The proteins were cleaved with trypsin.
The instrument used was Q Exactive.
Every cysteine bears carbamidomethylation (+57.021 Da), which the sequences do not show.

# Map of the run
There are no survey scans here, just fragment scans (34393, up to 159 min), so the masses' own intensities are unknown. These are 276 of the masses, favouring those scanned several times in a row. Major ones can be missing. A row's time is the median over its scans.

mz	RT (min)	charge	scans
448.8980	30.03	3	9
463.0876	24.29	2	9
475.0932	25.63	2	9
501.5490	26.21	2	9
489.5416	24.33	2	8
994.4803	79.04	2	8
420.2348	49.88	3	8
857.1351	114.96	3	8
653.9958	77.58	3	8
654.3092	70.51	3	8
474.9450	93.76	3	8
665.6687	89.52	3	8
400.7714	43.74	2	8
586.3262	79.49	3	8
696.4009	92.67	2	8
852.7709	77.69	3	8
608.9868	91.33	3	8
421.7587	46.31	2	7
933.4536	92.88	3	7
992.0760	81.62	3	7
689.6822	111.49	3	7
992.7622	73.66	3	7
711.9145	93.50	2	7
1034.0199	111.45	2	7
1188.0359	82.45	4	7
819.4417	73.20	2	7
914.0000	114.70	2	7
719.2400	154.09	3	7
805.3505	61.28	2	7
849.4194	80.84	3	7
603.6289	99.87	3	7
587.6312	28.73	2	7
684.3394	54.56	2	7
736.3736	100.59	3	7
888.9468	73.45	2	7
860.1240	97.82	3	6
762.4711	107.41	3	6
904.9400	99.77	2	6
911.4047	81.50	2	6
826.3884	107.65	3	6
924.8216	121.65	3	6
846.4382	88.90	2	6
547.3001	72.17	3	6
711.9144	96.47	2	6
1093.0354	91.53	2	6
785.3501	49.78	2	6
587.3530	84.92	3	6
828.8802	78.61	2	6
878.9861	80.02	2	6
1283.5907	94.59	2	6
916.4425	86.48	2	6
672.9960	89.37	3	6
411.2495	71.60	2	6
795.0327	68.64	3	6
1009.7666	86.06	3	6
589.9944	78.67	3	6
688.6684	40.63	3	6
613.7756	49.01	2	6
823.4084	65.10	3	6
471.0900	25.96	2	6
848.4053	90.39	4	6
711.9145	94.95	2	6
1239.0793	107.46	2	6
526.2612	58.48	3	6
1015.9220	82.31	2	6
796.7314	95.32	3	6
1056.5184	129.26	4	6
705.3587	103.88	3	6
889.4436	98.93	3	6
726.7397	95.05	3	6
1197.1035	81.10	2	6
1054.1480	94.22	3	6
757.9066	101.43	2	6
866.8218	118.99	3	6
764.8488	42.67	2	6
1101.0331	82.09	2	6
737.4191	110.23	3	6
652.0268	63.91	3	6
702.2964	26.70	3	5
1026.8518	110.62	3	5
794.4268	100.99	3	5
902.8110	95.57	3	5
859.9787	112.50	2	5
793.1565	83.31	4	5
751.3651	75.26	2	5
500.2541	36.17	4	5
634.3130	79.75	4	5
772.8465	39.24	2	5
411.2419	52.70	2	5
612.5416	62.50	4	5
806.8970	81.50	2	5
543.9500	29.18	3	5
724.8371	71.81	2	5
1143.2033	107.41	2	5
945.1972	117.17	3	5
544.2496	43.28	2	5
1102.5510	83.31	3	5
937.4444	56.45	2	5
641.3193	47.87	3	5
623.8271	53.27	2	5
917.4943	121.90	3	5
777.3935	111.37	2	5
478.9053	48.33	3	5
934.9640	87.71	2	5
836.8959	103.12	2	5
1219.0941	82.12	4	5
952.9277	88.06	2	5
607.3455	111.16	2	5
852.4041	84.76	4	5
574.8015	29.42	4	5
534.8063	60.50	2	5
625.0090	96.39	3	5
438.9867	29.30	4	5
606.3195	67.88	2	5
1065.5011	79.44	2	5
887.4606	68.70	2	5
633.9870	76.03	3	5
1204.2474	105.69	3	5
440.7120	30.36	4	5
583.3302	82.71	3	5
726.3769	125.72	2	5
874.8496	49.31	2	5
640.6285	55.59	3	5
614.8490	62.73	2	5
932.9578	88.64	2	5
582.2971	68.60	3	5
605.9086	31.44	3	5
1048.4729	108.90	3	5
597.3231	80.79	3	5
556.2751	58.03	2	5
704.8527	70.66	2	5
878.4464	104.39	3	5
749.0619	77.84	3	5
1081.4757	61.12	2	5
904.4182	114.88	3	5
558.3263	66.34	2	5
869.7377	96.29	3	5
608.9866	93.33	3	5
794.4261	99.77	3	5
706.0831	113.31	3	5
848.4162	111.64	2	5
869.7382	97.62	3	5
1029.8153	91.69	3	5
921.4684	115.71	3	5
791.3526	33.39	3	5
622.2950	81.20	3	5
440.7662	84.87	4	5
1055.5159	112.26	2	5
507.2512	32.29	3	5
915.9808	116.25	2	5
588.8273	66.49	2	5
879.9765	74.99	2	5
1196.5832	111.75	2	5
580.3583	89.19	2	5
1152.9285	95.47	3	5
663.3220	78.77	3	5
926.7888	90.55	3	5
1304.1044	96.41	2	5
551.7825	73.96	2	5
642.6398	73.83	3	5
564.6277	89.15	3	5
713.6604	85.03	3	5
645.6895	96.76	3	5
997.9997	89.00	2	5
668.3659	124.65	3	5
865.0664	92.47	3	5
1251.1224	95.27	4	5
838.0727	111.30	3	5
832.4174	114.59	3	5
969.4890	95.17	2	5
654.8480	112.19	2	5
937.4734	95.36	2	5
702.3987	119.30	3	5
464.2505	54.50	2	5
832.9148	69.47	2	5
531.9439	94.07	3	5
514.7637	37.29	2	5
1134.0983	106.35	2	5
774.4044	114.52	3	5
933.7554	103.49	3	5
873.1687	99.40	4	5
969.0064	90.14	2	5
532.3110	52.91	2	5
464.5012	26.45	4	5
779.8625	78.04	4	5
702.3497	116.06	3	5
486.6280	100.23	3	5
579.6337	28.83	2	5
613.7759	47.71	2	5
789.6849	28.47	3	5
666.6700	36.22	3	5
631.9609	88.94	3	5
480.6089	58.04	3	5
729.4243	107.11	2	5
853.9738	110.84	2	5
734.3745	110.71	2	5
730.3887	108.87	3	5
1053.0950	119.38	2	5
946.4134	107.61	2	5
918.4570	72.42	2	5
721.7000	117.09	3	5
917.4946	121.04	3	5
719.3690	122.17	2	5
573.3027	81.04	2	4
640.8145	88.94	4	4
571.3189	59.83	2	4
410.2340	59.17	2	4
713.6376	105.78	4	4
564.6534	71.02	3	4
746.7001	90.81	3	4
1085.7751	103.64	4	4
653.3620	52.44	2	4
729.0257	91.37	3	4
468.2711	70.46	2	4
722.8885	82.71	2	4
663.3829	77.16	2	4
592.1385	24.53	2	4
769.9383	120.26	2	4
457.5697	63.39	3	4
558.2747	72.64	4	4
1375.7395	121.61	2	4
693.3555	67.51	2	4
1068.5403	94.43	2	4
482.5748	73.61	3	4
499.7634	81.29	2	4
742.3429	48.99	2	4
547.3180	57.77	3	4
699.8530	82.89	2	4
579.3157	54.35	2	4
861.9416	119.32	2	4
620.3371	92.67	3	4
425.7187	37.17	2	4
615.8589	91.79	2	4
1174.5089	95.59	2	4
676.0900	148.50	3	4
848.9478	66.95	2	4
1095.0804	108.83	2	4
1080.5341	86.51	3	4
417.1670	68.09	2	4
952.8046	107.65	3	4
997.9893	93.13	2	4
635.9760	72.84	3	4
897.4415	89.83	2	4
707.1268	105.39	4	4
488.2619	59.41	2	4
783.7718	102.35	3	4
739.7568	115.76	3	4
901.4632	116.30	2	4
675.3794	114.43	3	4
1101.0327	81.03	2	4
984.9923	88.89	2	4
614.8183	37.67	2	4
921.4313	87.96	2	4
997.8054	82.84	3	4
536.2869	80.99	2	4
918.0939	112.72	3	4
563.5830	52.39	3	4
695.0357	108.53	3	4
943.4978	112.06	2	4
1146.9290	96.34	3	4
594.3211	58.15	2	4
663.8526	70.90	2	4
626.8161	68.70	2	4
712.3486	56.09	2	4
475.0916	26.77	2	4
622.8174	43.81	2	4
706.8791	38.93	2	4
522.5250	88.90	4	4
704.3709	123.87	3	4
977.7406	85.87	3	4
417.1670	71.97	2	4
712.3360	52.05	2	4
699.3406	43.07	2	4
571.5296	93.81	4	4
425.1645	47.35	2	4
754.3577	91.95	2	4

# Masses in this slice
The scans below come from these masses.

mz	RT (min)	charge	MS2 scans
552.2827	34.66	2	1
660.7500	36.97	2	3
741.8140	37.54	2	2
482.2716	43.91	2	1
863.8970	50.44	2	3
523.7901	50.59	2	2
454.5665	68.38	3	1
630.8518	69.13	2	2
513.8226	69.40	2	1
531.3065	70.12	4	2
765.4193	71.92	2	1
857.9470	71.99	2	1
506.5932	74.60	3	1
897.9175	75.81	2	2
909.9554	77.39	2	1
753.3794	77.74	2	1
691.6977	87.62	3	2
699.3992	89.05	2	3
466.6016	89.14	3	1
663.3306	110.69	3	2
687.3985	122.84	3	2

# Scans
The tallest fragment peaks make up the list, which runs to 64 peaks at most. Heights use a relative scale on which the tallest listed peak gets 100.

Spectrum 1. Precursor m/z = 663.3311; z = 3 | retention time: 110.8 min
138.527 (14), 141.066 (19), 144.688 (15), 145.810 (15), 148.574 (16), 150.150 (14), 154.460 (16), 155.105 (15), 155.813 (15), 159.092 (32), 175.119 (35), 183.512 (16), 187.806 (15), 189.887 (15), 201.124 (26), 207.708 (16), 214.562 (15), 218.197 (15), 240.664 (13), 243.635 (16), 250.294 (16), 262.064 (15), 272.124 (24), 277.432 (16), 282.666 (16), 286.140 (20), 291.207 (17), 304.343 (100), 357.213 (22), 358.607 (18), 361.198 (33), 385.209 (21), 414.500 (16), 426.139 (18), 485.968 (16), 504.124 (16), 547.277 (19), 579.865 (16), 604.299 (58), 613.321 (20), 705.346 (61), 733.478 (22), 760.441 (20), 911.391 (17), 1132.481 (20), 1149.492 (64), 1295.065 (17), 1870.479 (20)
Fragment annotation: y1+ +R 175.119; y2+ +W 361.198; y3+ +W 547.277; y4+ +G 604.299; y5+ +T 705.346; y9+ 1149.492; b3+ +VGD 272.124; b4+ +I 385.209; b6+ +ID 613.321; a4+ 357.213; internal GDI 286.140; imm(W) 159.092
Call: VGDIIDIIGEEETGWWR - 0.99

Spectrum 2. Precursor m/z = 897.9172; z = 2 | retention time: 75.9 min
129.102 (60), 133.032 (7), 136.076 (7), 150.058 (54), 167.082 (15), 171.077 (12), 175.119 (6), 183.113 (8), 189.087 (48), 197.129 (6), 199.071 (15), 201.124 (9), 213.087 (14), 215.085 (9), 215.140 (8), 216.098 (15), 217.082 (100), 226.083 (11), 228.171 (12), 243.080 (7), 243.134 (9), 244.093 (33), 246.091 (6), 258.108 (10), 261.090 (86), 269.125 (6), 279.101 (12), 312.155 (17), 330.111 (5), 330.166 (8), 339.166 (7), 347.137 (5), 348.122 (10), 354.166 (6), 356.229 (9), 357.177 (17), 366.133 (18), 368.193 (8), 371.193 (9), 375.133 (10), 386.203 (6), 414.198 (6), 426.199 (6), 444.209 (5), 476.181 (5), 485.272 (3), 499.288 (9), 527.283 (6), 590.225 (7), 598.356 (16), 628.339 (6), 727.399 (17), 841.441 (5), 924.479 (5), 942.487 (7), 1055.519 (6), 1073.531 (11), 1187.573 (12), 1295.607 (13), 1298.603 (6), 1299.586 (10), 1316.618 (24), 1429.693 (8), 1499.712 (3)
Fragment annotation: y1+ +M 150.058; y2+ +E 279.101; y3+ +S 366.133; b2+ +VK 228.171; b3+ +Q 356.229; b4+ +E 485.272; b5+ +L 598.356; b6+ +E 727.399; b7+ +N 841.441; b8+ +T 942.487; b9+ +M 1073.531; b10+ +N 1187.573; b11+ +E 1316.618; b12+ +L 1429.693; y2-H2O+ 261.090; y3-H2O+ 348.122; b8-H2O+ 924.479; b9-H2O+ 1055.519; b11-H2O+ 1298.603; b11-NH3+ 1299.586; b13-NH3+ 1499.712; internal ELS-H2O 312.155; internal ELS 330.166; internal LEN-H2O 339.166; internal NTM 347.137; internal LEN 357.177; internal KQE-H2O 368.193; internal QEL 371.193; internal MNE 375.133; internal KQE 386.203; internal NELS 444.209; internal ENTM 476.181; internal KQEL 499.288
Call: VKQELENTMNELSEM - 0.99

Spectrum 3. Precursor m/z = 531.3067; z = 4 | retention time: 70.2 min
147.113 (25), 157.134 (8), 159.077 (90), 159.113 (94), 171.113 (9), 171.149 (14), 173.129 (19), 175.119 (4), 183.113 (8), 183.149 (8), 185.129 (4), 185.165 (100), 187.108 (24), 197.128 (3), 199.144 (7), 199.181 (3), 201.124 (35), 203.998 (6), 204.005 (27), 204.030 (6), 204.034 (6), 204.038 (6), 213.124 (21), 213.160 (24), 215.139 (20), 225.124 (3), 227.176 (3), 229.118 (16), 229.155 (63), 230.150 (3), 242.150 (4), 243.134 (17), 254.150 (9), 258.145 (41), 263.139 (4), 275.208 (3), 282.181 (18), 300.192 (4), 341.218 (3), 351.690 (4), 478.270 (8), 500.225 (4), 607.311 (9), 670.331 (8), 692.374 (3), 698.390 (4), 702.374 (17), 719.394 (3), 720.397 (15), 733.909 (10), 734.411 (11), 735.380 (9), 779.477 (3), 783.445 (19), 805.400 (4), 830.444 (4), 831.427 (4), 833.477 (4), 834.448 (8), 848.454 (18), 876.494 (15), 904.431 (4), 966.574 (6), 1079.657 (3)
Fragment annotation: y1+ +K 147.113; y6+ 779.477; y11++ 698.390; y12++ +A 733.909; y13++ +V 783.445; y15++ +SV 876.494; b2+ +SA 159.077; b3+ +V 258.145; a3+ 230.150; internal VLS-H2O 282.181; internal VLS 300.192; y12++ iso1 734.411
Call: SAVLSVVAFSPRERIVYTK - 0.90

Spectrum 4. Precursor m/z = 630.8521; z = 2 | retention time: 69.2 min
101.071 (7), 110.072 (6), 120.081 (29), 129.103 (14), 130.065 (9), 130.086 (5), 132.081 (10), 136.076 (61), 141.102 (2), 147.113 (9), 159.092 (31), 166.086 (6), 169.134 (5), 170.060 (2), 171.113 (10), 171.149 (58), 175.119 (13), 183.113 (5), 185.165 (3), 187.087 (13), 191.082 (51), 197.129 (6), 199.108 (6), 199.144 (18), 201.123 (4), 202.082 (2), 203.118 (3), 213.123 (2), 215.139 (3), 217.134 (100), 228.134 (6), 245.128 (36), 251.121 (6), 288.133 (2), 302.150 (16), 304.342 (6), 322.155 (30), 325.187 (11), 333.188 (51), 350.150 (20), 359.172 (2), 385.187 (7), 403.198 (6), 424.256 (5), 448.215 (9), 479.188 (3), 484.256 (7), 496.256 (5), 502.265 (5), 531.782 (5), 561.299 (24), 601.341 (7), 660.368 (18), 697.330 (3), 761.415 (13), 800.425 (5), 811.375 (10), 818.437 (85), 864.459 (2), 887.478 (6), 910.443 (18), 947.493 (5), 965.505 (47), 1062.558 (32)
Fragment annotation: y1+ +R 175.119; y3+ +GT 333.188; y4+ +D 448.215; y5+ +I 561.299; y6+ +V 660.368; y7+ +T 761.415; y8+ +G 818.437; y9+ +F 965.505; y10+ +P 1062.558; y10++ 531.782; b2+ +VV 199.144; y8-H2O+ 800.425; y9-H2O+ 947.493; a2+ 171.149; internal VP-CO 169.134; internal TV-H2O 183.113; internal VP 197.129; internal TV 201.123; internal PF-CO 217.134; internal PF 245.128; internal PFG 302.150; internal PFGT 403.198; internal PFGTV 502.265; imm(F) 120.081
Call: VVPFGTVIDGTR - 0.99

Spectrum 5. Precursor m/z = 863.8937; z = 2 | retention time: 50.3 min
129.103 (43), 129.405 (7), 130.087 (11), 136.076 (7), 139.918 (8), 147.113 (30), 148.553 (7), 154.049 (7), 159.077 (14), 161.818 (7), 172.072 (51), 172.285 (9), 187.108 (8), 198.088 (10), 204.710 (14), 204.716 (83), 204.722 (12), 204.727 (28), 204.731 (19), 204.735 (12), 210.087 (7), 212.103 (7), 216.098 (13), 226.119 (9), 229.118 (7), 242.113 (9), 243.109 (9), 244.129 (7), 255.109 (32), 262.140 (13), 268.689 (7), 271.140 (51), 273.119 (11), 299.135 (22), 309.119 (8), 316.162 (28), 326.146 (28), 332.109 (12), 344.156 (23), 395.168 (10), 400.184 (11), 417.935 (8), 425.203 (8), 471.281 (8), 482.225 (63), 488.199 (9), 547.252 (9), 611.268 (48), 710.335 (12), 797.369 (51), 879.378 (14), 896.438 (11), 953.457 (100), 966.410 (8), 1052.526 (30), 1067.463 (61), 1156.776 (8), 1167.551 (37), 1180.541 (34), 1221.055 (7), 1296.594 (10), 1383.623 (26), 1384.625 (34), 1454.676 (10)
Fragment annotation: y1+ +K 147.113; y2+ +D 262.140; y3+ +Y 425.203; y4+ +G 482.225; y5+ +E 611.268; y6+ +V 710.335; y7+ +S 797.369; y8+ +V 896.438; y9+ +G 953.457; y10+ +V 1052.526; y11+ +D 1167.551; y12+ +E 1296.594; y13+ +S 1383.623; y14+ +A 1454.676; b2+ +TG 159.077; b3+ +G 216.098; b4+ +G 273.119; b5+ +A 344.156; y1-H2O+ 129.103; y1-NH3+ 130.087; y2-H2O+ 244.129; b3-H2O+ 198.088; b4-H2O+ 255.109; b5-H2O+ 326.146; a5+ 316.162; internal VS 187.108; internal VE 229.118; internal GGGA 243.109; internal SED 332.109; imm(Y) 136.076; y13+ iso1 1384.625
Call: TGGGASEDVGVSVEGYDK - 0.99
Probable second peptide in the scan: NGVEFITSGSSNNESGK, 2+, precursor 863.90. Ions: b2+ 172.072; b3+ 271.140; b4+ 400.184; b5+ 547.252; y9+ 879.378; y10+ 966.410; y11+ 1067.463; y12+ 1180.541

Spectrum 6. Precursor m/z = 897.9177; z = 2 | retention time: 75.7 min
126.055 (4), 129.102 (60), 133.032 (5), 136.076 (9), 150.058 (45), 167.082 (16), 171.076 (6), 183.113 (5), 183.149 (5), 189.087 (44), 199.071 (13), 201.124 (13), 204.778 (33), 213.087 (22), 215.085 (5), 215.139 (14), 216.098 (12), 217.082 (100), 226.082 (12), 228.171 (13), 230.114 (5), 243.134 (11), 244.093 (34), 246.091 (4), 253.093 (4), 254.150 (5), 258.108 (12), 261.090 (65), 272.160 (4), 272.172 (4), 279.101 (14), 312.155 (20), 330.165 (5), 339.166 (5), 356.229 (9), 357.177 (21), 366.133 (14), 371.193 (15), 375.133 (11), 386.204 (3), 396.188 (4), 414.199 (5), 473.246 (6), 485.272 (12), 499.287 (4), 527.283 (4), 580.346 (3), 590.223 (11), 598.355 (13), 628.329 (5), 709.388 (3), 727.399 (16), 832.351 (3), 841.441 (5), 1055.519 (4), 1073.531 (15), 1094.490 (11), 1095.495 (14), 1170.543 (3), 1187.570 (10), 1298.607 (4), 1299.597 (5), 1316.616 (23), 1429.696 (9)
Same precursor as scan 2 and at about the same time. Recurring here: that scan's b7+, b9+, b10+, b11+, b12+, y1+, y2+ and y3+.
Fragment annotation: y1+ +M 150.058; y2+ +E 279.101; y3+ +S 366.133; b2+ +VK 228.171; b3+ +Q 356.229; b4+ +E 485.272; b5+ +L 598.355; b6+ +E 727.399; b7+ +N 841.441; b9+ +TM 1073.531; b10+ +N 1187.570; b11+ +E 1316.616; b12+ +L 1429.696; y2-H2O+ 261.090; b5-H2O+ 580.346; b6-H2O+ 709.388; b9-H2O+ 1055.519; b10-NH3+ 1170.543; b11-H2O+ 1298.607; b11-NH3+ 1299.597; internal ELS-H2O 312.155; internal ELS 330.165; internal LEN-H2O 339.166; internal LEN 357.177; internal QEL 371.193; internal MNE 375.133; internal KQE 386.204; internal KQEL 499.287
Call: VKQELENTMNELSEM - 0.99

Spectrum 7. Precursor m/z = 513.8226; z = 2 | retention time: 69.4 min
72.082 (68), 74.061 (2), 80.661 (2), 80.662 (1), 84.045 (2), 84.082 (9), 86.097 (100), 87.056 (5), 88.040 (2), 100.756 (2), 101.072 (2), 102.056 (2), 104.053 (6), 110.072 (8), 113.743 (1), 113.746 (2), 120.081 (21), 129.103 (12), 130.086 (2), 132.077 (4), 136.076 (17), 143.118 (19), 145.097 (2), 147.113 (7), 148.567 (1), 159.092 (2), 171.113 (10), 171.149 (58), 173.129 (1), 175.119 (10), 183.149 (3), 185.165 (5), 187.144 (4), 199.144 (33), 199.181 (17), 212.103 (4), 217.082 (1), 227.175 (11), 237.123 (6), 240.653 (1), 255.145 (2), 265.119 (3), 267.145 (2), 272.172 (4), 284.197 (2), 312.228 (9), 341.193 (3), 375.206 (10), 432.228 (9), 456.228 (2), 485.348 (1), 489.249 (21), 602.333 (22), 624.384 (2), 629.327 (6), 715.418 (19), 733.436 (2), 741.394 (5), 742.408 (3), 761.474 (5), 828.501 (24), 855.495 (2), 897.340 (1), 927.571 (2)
Fragment annotation: y1+ +K 147.113; y3+ +PM 375.206; y4+ +G 432.228; y5+ +G 489.249; y6+ +I 602.333; y7+ +L 715.418; y8+ +I 828.501; y9+ +V 927.571; b2+ +VV 199.144; b3+ +I 312.228; y1-H2O+ 129.103; y1-NH3+ 130.086; a2+ 171.149; internal IG-CO 143.118; internal IG 171.113; internal IL-CO 199.181; internal GGP 212.103; internal IL 227.175; internal LIG 284.197; imm(V) 72.082; imm(K-NH3) 84.082; imm(L/I) 86.097; imm(M) 104.053
Call: VVILIGGPMK - 0.99

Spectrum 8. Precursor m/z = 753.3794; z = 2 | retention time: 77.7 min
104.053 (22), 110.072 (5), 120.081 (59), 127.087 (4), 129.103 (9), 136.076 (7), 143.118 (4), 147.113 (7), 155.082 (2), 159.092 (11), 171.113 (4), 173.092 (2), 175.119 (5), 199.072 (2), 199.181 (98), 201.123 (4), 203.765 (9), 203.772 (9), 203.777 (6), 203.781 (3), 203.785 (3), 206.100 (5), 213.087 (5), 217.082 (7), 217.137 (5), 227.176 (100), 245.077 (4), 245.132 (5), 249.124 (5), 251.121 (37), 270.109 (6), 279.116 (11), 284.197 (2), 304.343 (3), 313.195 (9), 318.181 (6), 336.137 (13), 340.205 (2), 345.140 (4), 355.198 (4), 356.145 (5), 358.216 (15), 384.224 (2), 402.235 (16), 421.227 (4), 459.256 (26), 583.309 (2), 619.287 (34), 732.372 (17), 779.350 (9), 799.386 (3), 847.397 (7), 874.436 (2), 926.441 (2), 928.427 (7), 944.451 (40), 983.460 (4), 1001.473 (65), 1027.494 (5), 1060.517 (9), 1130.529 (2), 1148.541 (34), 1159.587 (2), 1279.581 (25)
Fragment annotation: y1+ +K 147.113; y4+ +PGT 402.235; y5+ +G 459.256; y6+ +C 619.287; y7+ +I 732.372; y8+ +D 847.397; y9+ +P 944.451; y10+ +G 1001.473; y11+ +F 1148.541; y12+ +M 1279.581; b2+ +LI 227.176; b3+ +M 358.216; y1-H2O+ 129.103; y4-H2O+ 384.224; y9-H2O+ 926.441; y10-H2O+ 983.460; y11-H2O+ 1130.529; b3-H2O+ 340.205; a2+ 199.181; internal GP-CO 127.087; internal GP 155.082; internal PD 213.087; internal IM-CO 217.137; internal IM 245.132; internal MF-CO 251.121; internal GPD 270.109; internal MF 279.116; internal MFG 336.137; imm(M) 104.053; imm(F) 120.081
Call: LIMFGPDICGPGTK - 0.99

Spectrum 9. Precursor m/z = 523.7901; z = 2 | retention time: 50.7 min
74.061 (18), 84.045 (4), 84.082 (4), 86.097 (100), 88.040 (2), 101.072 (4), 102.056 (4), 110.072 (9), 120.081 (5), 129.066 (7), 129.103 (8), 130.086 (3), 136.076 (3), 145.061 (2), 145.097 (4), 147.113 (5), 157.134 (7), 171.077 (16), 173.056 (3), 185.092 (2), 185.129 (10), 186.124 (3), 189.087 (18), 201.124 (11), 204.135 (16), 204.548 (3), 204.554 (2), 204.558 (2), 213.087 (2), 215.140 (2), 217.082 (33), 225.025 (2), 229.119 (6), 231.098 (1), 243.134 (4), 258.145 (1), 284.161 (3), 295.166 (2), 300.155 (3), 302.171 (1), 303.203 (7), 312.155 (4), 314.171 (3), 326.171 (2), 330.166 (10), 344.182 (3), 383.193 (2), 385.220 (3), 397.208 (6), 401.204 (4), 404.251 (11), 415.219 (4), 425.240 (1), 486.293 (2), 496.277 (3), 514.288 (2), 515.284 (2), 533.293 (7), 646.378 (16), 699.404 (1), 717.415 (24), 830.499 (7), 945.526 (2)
Fragment annotation: y1+ +K 147.113; y2+ +G 204.135; y3+ +V 303.203; y4+ +T 404.251; y5+ +E 533.293; y6+ +L 646.378; y7+ +A 717.415; y8+ +I 830.499; y9+ +D 945.526; b2+ +TD 217.082; b3+ +I 330.166; b4+ +A 401.204; b5+ +L 514.288; y1-H2O+ 129.103; y1-NH3+ 130.086; y2-H2O+ 186.124; y5-H2O++ 258.145; y7-H2O+ 699.404; b3-H2O+ 312.155; b4-H2O+ 383.193; b5-H2O+ 496.277; a1+ 74.061; a2+ 189.087; a3+ 302.171; a5+ 486.293; internal IA-CO 157.134; internal IA 185.129; internal TV 201.124; internal ET-H2O 213.087; internal LE-CO 215.140; internal DI 229.119; internal ET 231.098; internal LE 243.134; internal DIA 300.155; internal ALE 314.171; internal LET-H2O 326.171; internal LET 344.182; internal ALET 415.219; imm(E-H2O) 84.045; imm(K-NH3) 84.082; imm(L/I) 86.097; imm(D) 88.040; imm(E) 102.056
Call: TDIALETVGK - 0.99

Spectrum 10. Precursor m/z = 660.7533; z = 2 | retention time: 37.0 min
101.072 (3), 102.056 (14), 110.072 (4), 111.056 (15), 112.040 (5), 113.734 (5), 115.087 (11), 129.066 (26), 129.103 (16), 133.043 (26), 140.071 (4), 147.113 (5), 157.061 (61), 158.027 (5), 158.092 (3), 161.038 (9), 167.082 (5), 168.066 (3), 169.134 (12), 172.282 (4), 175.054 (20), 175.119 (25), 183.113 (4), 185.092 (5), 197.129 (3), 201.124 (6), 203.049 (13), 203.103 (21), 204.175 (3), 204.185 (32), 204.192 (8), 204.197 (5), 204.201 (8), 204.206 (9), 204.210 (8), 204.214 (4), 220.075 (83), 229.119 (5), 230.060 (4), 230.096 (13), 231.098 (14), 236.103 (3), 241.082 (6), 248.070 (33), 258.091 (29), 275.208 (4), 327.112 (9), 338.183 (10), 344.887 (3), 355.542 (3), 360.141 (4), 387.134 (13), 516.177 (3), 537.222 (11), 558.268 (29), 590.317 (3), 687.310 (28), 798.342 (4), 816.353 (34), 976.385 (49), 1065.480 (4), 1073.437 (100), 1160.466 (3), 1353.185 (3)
Fragment annotation: y1+ +R 175.119; y2+ +Y 338.183; y4+ +GY 558.268; y5+ +E 687.310; y6+ +E 816.353; y7+ +C 976.385; y8+ +P 1073.437; y8++ 537.222; y9+ +S 1160.466; b2+ +CS 248.070; y1-NH3+ 158.092; y6-H2O+ 798.342; b2-H2O+ 230.060; b3-H2O+ 327.112; a1+ 133.043; a2+ 220.075; internal SP-H2O 167.082; internal SP 185.092; internal PC-CO 230.096; internal PC 258.091; internal PCE 387.134; internal PCEE 516.177; imm(E) 102.056
Call: CSPCEEGYYR - 0.99

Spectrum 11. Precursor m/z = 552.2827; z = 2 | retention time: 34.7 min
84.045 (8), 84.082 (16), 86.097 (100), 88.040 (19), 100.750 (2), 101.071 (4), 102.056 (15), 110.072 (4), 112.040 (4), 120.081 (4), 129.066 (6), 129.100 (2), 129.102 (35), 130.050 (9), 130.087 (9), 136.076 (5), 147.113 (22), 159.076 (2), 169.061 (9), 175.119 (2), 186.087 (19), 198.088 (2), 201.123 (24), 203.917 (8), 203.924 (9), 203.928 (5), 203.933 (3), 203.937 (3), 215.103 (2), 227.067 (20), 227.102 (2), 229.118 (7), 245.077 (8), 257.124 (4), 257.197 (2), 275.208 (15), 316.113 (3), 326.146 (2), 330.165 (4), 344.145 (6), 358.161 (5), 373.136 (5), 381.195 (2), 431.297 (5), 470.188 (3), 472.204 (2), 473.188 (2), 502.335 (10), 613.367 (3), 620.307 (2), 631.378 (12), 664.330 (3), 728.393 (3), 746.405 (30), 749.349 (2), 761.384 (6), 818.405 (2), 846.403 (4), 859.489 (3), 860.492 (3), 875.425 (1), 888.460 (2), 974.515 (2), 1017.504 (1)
Fragment annotation: y1+ +K 147.113; y2+ +K 275.208; y4+ +GV 431.297; y5+ +A 502.335; y6+ +E 631.378; y7+ +D 746.405; y8+ +L 859.489; y9+ +D 974.515; b1+ +[+42.0106]-S 130.050; b2+ +D 245.077; b3+ +L 358.161; b4+ +D 473.188; y1-H2O+ 129.102; y1-NH3+ 130.087; y2-H2O+ 257.197; y6-H2O+ 613.367; y7-H2O+ 728.393; b2-H2O+ 227.067; a1+ 102.056; a3+ 330.165; internal AG-CO 101.071; internal AG 129.066; internal DL-CO 201.123; internal DL 229.118; internal DEA 316.113; internal DLD 344.145; internal DEAG 373.136; imm(E-H2O) 84.045; imm(K-NH3) 84.082; imm(L/I) 86.097; imm(D) 88.040; y8+ iso1 860.492
Call: [+42.0106]-SDLDEAGVKK - 0.99

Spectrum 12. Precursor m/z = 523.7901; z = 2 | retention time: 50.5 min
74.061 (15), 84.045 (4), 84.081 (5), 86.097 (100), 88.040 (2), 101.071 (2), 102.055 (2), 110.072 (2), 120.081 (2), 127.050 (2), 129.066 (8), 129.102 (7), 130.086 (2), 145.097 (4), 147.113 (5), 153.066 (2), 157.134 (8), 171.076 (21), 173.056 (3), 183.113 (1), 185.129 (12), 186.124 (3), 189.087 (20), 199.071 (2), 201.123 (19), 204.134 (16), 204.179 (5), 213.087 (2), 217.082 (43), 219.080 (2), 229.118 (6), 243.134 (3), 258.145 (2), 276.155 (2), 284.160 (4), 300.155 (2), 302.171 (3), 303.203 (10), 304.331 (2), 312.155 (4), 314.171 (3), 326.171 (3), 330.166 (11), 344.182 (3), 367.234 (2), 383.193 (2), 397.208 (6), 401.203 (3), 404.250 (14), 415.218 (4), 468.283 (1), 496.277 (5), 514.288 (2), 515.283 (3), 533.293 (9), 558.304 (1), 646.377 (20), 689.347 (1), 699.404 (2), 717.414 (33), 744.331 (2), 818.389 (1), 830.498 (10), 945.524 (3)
Same precursor as scan 9 and at about the same time. Shared peaks include scan 9's y2+, y3+, y4+, y5+, y6+, y7+, y8+ and y9+.
Fragment annotation: y1+ +K 147.113; y2+ +G 204.134; y3+ +V 303.203; y4+ +T 404.250; y5+ +E 533.293; y6+ +L 646.377; y7+ +A 717.414; y8+ +I 830.498; y9+ +D 945.524; b2+ +TD 217.082; b3+ +I 330.166; b4+ +A 401.203; b5+ +L 514.288; y1-H2O+ 129.102; y1-NH3+ 130.086; y2-H2O+ 186.124; y5-H2O++ 258.145; y7-H2O+ 699.404; b2-H2O+ 199.071; b3-H2O+ 312.155; b4-H2O+ 383.193; b5-H2O+ 496.277; a1+ 74.061; a2+ 189.087; a3+ 302.171; internal IA-CO 157.134; internal TV-H2O 183.113; internal IA 185.129; internal TV 201.123; internal DI 229.118; internal LE 243.134; internal DIA 300.155; internal ALE 314.171; internal LET-H2O 326.171; internal LET 344.182; internal ALET 415.218; imm(E-H2O) 84.045; imm(K-NH3) 84.081; imm(L/I) 86.097; imm(D) 88.040; imm(E) 102.055
Call: TDIALETVGK - 0.99

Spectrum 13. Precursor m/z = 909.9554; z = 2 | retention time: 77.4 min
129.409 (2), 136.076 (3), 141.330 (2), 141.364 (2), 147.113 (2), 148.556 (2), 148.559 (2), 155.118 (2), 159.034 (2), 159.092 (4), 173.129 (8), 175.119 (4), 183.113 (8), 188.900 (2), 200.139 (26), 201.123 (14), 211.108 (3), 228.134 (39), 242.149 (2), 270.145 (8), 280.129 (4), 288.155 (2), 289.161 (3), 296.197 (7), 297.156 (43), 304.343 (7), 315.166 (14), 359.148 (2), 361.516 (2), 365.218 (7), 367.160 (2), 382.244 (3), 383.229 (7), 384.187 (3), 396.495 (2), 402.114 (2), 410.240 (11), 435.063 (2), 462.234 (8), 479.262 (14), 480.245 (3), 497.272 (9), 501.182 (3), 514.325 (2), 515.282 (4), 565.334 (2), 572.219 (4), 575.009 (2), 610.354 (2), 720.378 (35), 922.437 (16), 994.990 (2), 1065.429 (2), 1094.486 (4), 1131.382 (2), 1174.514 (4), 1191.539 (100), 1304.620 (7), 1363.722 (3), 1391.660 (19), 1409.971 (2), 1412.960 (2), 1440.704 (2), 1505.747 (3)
Fragment annotation: y1+ +R 175.119; y2+ +N 289.161; y6+ 720.378; y8+ +SD 922.437; y10+ +GD 1094.486; y11+ +P 1191.539; y12+ +L 1304.620; y13+ +S 1391.660; b2+ +NL 228.134; b3+ +S 315.166; b5+ +IS 515.282; y11-NH3+ 1174.514; b2-NH3+ 211.108; b3-H2O+ 297.156; b4-H2O+ 410.240; b5-H2O+ 497.272; b6-H2O+ 610.354; a2+ 200.139; internal LS-CO 173.129; internal LS-H2O 183.113; internal LS 201.123; internal SIS-H2O 270.145; internal SIS 288.155
Call: NLSISLPGDSDGFQVNR - 0.99

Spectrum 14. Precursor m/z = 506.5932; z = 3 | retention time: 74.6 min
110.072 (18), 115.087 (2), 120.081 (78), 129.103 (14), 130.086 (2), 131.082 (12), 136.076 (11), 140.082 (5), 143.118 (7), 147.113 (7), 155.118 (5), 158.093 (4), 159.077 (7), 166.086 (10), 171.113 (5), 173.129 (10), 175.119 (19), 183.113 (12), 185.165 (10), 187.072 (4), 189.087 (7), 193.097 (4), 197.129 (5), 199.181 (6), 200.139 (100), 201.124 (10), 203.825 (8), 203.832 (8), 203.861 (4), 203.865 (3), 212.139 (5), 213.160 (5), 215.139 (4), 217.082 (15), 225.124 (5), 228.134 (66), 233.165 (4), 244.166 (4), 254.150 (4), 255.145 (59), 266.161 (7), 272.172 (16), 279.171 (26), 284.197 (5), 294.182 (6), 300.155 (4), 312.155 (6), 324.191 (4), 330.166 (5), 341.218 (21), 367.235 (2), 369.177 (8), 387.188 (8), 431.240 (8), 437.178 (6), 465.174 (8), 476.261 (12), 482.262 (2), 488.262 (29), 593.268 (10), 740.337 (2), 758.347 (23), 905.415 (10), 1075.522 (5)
Fragment annotation: y1+ +F 166.086; y2+ +K 294.182; y3+ +H 431.240; y6+ +PDD 758.347; y7+ +F 905.415; y9+ +GI 1075.522; b2+ +IT 215.139; b3+ +D 330.166; y6-H2O+ 740.337; b2-H2O+ 197.129; b3-H2O+ 312.155; b5-H2O+ 482.262; internal LGI 284.197; internal TDLG 387.188; internal PDDH 465.174; internal PDDHK 593.268; imm(H) 110.072; imm(F) 120.081
Call: ITDLGIFPDDHKF - 0.99

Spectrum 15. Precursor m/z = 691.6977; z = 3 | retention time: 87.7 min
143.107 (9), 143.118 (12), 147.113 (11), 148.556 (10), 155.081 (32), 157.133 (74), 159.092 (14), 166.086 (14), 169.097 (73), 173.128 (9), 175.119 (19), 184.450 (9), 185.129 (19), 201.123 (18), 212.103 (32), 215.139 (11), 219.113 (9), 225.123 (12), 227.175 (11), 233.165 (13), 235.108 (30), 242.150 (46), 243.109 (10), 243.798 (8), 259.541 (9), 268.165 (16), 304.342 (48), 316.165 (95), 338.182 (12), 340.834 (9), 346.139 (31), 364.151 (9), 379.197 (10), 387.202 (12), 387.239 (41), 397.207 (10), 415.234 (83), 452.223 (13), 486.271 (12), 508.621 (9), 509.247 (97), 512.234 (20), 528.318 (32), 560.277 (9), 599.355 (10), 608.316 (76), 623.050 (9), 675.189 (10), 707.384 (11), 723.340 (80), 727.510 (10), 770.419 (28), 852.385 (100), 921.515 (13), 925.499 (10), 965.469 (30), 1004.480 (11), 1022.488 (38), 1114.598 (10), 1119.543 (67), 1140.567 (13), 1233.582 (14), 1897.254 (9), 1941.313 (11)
Fragment annotation: y1+ +R 175.119; y2+ +Y 338.182; y3+ +N 452.223; y4+ +G 509.247; y5+ +V 608.316; y6+ +D 723.340; y7+ +E 852.385; y8+ +L 965.469; y9+ +G 1022.488; y10+ +P 1119.543; y10++ 560.277; y11+ +N 1233.582; b2+ +AL 185.129; b6+ 599.355; y9-H2O+ 1004.480; a2+ 157.133; internal PG 155.081; internal PA 169.097; internal NP 212.103; internal AF 219.113; internal IQ 242.150; internal QN 243.109; internal PGL 268.165; internal PAF 316.165; internal PGLE 397.207; internal PAFV 415.234; internal PGLED 512.234; internal PAFVI 528.318
Call: ALPAFVIQNPGLEDVGNYR - 0.99

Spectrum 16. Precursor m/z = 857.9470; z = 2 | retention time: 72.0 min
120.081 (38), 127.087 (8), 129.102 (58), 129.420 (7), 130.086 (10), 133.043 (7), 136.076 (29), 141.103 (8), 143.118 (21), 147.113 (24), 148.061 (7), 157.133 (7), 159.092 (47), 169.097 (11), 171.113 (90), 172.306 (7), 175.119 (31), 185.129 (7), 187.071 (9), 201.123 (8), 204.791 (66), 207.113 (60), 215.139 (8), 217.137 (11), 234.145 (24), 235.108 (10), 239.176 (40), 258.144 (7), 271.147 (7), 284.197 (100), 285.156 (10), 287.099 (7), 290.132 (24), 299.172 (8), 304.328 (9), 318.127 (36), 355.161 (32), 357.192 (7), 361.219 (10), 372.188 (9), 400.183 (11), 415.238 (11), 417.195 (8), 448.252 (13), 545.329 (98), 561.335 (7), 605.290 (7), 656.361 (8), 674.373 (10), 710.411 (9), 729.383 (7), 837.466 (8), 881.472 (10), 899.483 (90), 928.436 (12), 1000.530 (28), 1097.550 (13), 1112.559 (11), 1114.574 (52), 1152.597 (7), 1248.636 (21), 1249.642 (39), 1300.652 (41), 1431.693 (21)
Fragment annotation: y1+ +K 147.113; y2+ +S 234.145; y5+ +PTL 545.329; y6+ +E 674.373; y8+ +PQ 899.483; y9+ +T 1000.530; y10+ +N 1114.574; y11+ +W 1300.652; y12+ +M 1431.693; b2+ +VA 171.113; b3+ +I 284.197; b4+ +M 415.238; y1-H2O+ 129.102; y1-NH3+ 130.086; y6-H2O+ 656.361; y8-H2O+ 881.472; y10-NH3+ 1097.550; a2+ 143.118; internal AI-CO 157.133; internal AI 185.129; internal LS 201.123; internal TL 215.139; internal MW-CO 290.132; internal MW 318.127; internal PQE 355.161; imm(W) 159.092
Call: VAIMWNTPQEPTLSK - 0.99

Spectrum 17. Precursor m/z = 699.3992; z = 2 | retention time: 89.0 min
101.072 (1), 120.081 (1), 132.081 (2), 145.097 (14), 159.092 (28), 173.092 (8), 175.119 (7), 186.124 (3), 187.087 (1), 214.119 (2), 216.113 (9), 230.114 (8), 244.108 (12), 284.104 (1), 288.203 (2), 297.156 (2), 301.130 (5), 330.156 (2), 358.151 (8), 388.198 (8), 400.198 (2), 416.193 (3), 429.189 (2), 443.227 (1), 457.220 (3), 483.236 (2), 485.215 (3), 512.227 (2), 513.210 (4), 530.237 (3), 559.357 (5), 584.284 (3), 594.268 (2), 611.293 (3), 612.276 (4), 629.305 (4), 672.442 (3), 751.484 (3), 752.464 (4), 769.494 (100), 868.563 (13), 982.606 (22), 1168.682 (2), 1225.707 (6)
Fragment annotation: y1+ +R 175.119; y2+ +L 288.203; y5+ +GTL 559.357; y6+ +I 672.442; y7+ +P 769.494; y8+ +V 868.563; y9+ +N 982.606; y10+ +W 1168.682; y11+ +G 1225.707; b2+ +TA 173.092; b3+ +G 230.114; b4+ +W 416.193; b5+ +N 530.237; b6+ +V 629.305; y7-H2O+ 751.484; y7-NH3+ 752.464; b5-H2O+ 512.227; b5-NH3+ 513.210; b6-H2O+ 611.293; b6-NH3+ 612.276; a2+ 145.097; a4+ 388.198; internal NV-CO 186.124; internal NV 214.119; internal GW-CO 216.113; internal GW 244.108; internal WN 301.130; internal GWN 358.151; internal WNV 400.198; internal AGWN 429.189; internal GWNV 457.220; imm(W) 159.092
Call: TAGWNVPIGTLLR - 0.99

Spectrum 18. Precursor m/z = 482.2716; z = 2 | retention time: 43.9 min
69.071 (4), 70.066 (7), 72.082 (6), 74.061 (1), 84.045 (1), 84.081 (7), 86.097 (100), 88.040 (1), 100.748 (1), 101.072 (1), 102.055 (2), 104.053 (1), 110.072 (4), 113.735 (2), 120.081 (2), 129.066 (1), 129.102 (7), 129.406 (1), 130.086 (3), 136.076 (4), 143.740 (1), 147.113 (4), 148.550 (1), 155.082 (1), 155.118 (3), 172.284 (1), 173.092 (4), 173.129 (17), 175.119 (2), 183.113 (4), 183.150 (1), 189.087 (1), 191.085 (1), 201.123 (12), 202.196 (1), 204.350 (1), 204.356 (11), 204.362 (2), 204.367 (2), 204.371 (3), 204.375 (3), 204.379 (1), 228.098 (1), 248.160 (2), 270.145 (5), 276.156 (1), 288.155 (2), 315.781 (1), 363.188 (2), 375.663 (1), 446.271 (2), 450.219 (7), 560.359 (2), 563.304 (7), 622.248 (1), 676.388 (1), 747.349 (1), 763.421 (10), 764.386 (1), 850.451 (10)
Fragment annotation: y1+ +K 147.113; y2+ +E 276.156; y3+ +S 363.188; y4+ +S 450.219; y5+ +L 563.304; y6+ +I 676.388; y7+ +S 763.421; y8+ +S 850.451; b2+ +IS 201.123; b3+ +S 288.155; y1-H2O+ 129.102; y1-NH3+ 130.086; b2-H2O+ 183.113; b3-H2O+ 270.145; a2+ 173.129; imm(E-H2O) 84.045; imm(K-NH3) 84.081; imm(L/I) 86.097; imm(E) 102.055
Call: ISSILSSEK - 0.99

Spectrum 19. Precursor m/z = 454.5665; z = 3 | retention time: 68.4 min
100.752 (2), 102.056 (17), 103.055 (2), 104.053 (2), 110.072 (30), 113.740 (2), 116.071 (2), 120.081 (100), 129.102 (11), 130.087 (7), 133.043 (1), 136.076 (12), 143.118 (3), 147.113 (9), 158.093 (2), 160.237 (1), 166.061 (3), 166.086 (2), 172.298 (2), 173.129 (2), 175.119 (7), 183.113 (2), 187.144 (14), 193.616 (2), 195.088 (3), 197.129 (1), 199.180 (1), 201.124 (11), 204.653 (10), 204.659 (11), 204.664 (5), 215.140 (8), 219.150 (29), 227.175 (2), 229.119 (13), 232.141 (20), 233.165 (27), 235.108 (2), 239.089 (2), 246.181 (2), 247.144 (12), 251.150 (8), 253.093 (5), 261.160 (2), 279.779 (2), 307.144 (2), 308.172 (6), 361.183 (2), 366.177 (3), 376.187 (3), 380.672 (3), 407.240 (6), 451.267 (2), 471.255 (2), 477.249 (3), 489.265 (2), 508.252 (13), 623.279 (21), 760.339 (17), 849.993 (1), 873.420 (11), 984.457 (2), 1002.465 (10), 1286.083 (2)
Fragment annotation: y1+ +R 175.119; y2+ +G 232.141; y3+ +E 361.183; y4+ +F 508.252; y5+ +D 623.279; y6+ +H 760.339; y6++ 380.672; y7+ +L 873.420; y8+ +E 1002.465; b2+ +IF 261.160; y1-NH3+ 158.093; y8-H2O+ 984.457; b4-H2O+ 471.255; a2+ 233.165; internal VE-CO 201.124; internal FV-CO 219.150; internal VE 229.119; internal FV 247.144; internal LH 251.150; internal HD 253.093; internal LHD 366.177; internal FVE 376.187; imm(E) 102.056; imm(H) 110.072; imm(F) 120.081
Call: IFVELHDFEGR - 0.99

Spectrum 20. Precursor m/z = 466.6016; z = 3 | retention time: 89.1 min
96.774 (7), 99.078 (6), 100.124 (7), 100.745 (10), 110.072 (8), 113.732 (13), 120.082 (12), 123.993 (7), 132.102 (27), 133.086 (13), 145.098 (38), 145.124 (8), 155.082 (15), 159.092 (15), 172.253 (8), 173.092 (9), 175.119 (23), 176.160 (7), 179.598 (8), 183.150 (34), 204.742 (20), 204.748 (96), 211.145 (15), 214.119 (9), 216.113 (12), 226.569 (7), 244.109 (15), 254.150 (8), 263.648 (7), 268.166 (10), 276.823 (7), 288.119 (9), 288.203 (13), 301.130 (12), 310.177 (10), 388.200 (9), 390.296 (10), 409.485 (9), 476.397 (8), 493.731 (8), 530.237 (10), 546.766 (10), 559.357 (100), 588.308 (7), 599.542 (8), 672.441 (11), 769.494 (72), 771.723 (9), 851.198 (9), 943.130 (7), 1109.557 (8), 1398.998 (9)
The same neutral mass as scan 17, at another charge and at about the same time. Recurring here: that scan's b2+, b5+, y1+, y2+, y5+, y6+ and y7+.
Fragment annotation: y1+ +R 175.119; y2+ +L 288.203; y5+ +GTL 559.357; y6+ +I 672.441; y7+ +P 769.494; b2+ +TA 173.092; b5+ +GWN 530.237; b2-H2O+ 155.082; a2+ 145.098; internal PIG 268.166; imm(W) 159.092
Call: TAGWNVPIGTLLR - 0.99

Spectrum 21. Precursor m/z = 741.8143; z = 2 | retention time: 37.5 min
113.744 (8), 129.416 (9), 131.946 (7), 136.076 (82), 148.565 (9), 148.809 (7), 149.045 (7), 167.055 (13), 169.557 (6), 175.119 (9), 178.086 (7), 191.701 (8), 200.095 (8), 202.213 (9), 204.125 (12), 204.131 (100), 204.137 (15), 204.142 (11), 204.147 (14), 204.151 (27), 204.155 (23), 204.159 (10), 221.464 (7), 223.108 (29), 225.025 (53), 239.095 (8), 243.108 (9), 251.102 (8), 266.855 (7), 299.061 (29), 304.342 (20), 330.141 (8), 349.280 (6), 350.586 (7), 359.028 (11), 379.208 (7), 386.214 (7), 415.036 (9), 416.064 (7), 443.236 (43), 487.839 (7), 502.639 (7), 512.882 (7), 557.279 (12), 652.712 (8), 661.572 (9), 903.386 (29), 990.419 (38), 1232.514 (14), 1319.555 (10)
Fragment annotation: y1+ +R 175.119; y3+ +PN 386.214; y4+ +G 443.236; y5+ +N 557.279; y7+ +CW 903.386; y8+ +S 990.419; y11+ +GGQ 1232.514; y12+ +S 1319.555; b2+ +YS 251.102; a2+ 223.108; internal GGQ 243.108; internal SGGQ 330.141; imm(Y) 136.076
Call: YSGGQSCWNGPNR - 0.99

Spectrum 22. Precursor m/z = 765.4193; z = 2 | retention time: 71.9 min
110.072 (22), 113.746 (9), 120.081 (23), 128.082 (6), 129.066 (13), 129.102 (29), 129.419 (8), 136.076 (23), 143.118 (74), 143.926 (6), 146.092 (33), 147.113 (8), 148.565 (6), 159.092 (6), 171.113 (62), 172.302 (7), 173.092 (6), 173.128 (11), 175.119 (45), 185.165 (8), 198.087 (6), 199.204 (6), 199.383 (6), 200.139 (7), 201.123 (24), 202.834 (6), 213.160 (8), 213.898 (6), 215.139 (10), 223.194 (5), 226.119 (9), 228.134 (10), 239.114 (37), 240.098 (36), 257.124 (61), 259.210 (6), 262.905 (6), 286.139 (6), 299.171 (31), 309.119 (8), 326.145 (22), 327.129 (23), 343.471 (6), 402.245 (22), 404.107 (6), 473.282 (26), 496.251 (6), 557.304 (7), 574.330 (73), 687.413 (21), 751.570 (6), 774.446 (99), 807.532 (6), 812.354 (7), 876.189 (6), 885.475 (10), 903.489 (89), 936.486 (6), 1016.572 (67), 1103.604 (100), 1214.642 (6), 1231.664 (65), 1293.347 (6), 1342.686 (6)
Fragment annotation: y1+ +R 175.119; y3+ +NI 402.245; y4+ +A 473.282; y5+ +T 574.330; y6+ +I 687.413; y7+ +S 774.446; y8+ +E 903.489; y9+ +L 1016.572; y10+ +S 1103.604; y11+ +Q 1231.664; b2+ +AV 171.113; b3+ +Q 299.171; y5-NH3+ 557.304; y8-H2O+ 885.475; y11-NH3+ 1214.642; y12-NH3+ 1342.686; b5-H2O+ 496.251; a2+ 143.118; internal TA 173.092; internal SL-CO 173.128; internal VQ-CO 200.139; internal SL 201.123; internal IT 215.139; internal VQ 228.134; internal QQ 257.124
Call: AVQQSLESITANIR - 0.99

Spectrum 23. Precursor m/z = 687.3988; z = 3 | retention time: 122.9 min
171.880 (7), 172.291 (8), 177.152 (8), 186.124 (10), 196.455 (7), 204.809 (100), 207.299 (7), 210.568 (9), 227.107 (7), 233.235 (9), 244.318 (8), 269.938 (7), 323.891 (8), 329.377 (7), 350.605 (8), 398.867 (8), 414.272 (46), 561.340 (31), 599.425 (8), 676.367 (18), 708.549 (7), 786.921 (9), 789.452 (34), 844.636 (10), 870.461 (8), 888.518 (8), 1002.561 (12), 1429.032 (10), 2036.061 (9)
Fragment annotation: y4+ 414.272; y5+ +F 561.340; y6+ +D 676.367; y7+ +L 789.452; y8+ +V 888.518; y9+ +N 1002.561; b3-H2O++ 186.124
Call: LKFDLTNLLNVLDFPGLK - 0.90

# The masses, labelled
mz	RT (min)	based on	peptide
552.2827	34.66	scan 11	[+42.0106]-SDLDEAGVKK
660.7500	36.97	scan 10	CSPCEEGYYR
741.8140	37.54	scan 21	YSGGQSCWNGPNR
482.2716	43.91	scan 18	ISSILSSEK
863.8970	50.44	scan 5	TGGGASEDVGVSVEGYDK
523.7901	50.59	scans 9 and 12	TDIALETVGK
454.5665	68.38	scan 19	IFVELHDFEGR
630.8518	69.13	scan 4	VVPFGTVIDGTR
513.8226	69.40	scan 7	VVILIGGPMK
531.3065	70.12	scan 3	SAVLSVVAFSPRERIVYTK
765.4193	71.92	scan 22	AVQQSLESITANIR
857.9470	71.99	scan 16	VAIMWNTPQEPTLSK
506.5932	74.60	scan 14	ITDLGIFPDDHKF
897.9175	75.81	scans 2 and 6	VKQELENTMNELSEM
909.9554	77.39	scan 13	NLSISLPGDSDGFQVNR
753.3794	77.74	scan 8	LIMFGPDICGPGTK
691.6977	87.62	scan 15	ALPAFVIQNPGLEDVGNYR
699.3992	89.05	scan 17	TAGWNVPIGTLLR
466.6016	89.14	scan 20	TAGWNVPIGTLLR
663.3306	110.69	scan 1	VGDIIDIIGEEETGWWR
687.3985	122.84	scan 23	LKFDLTNLLNVLDFPGLK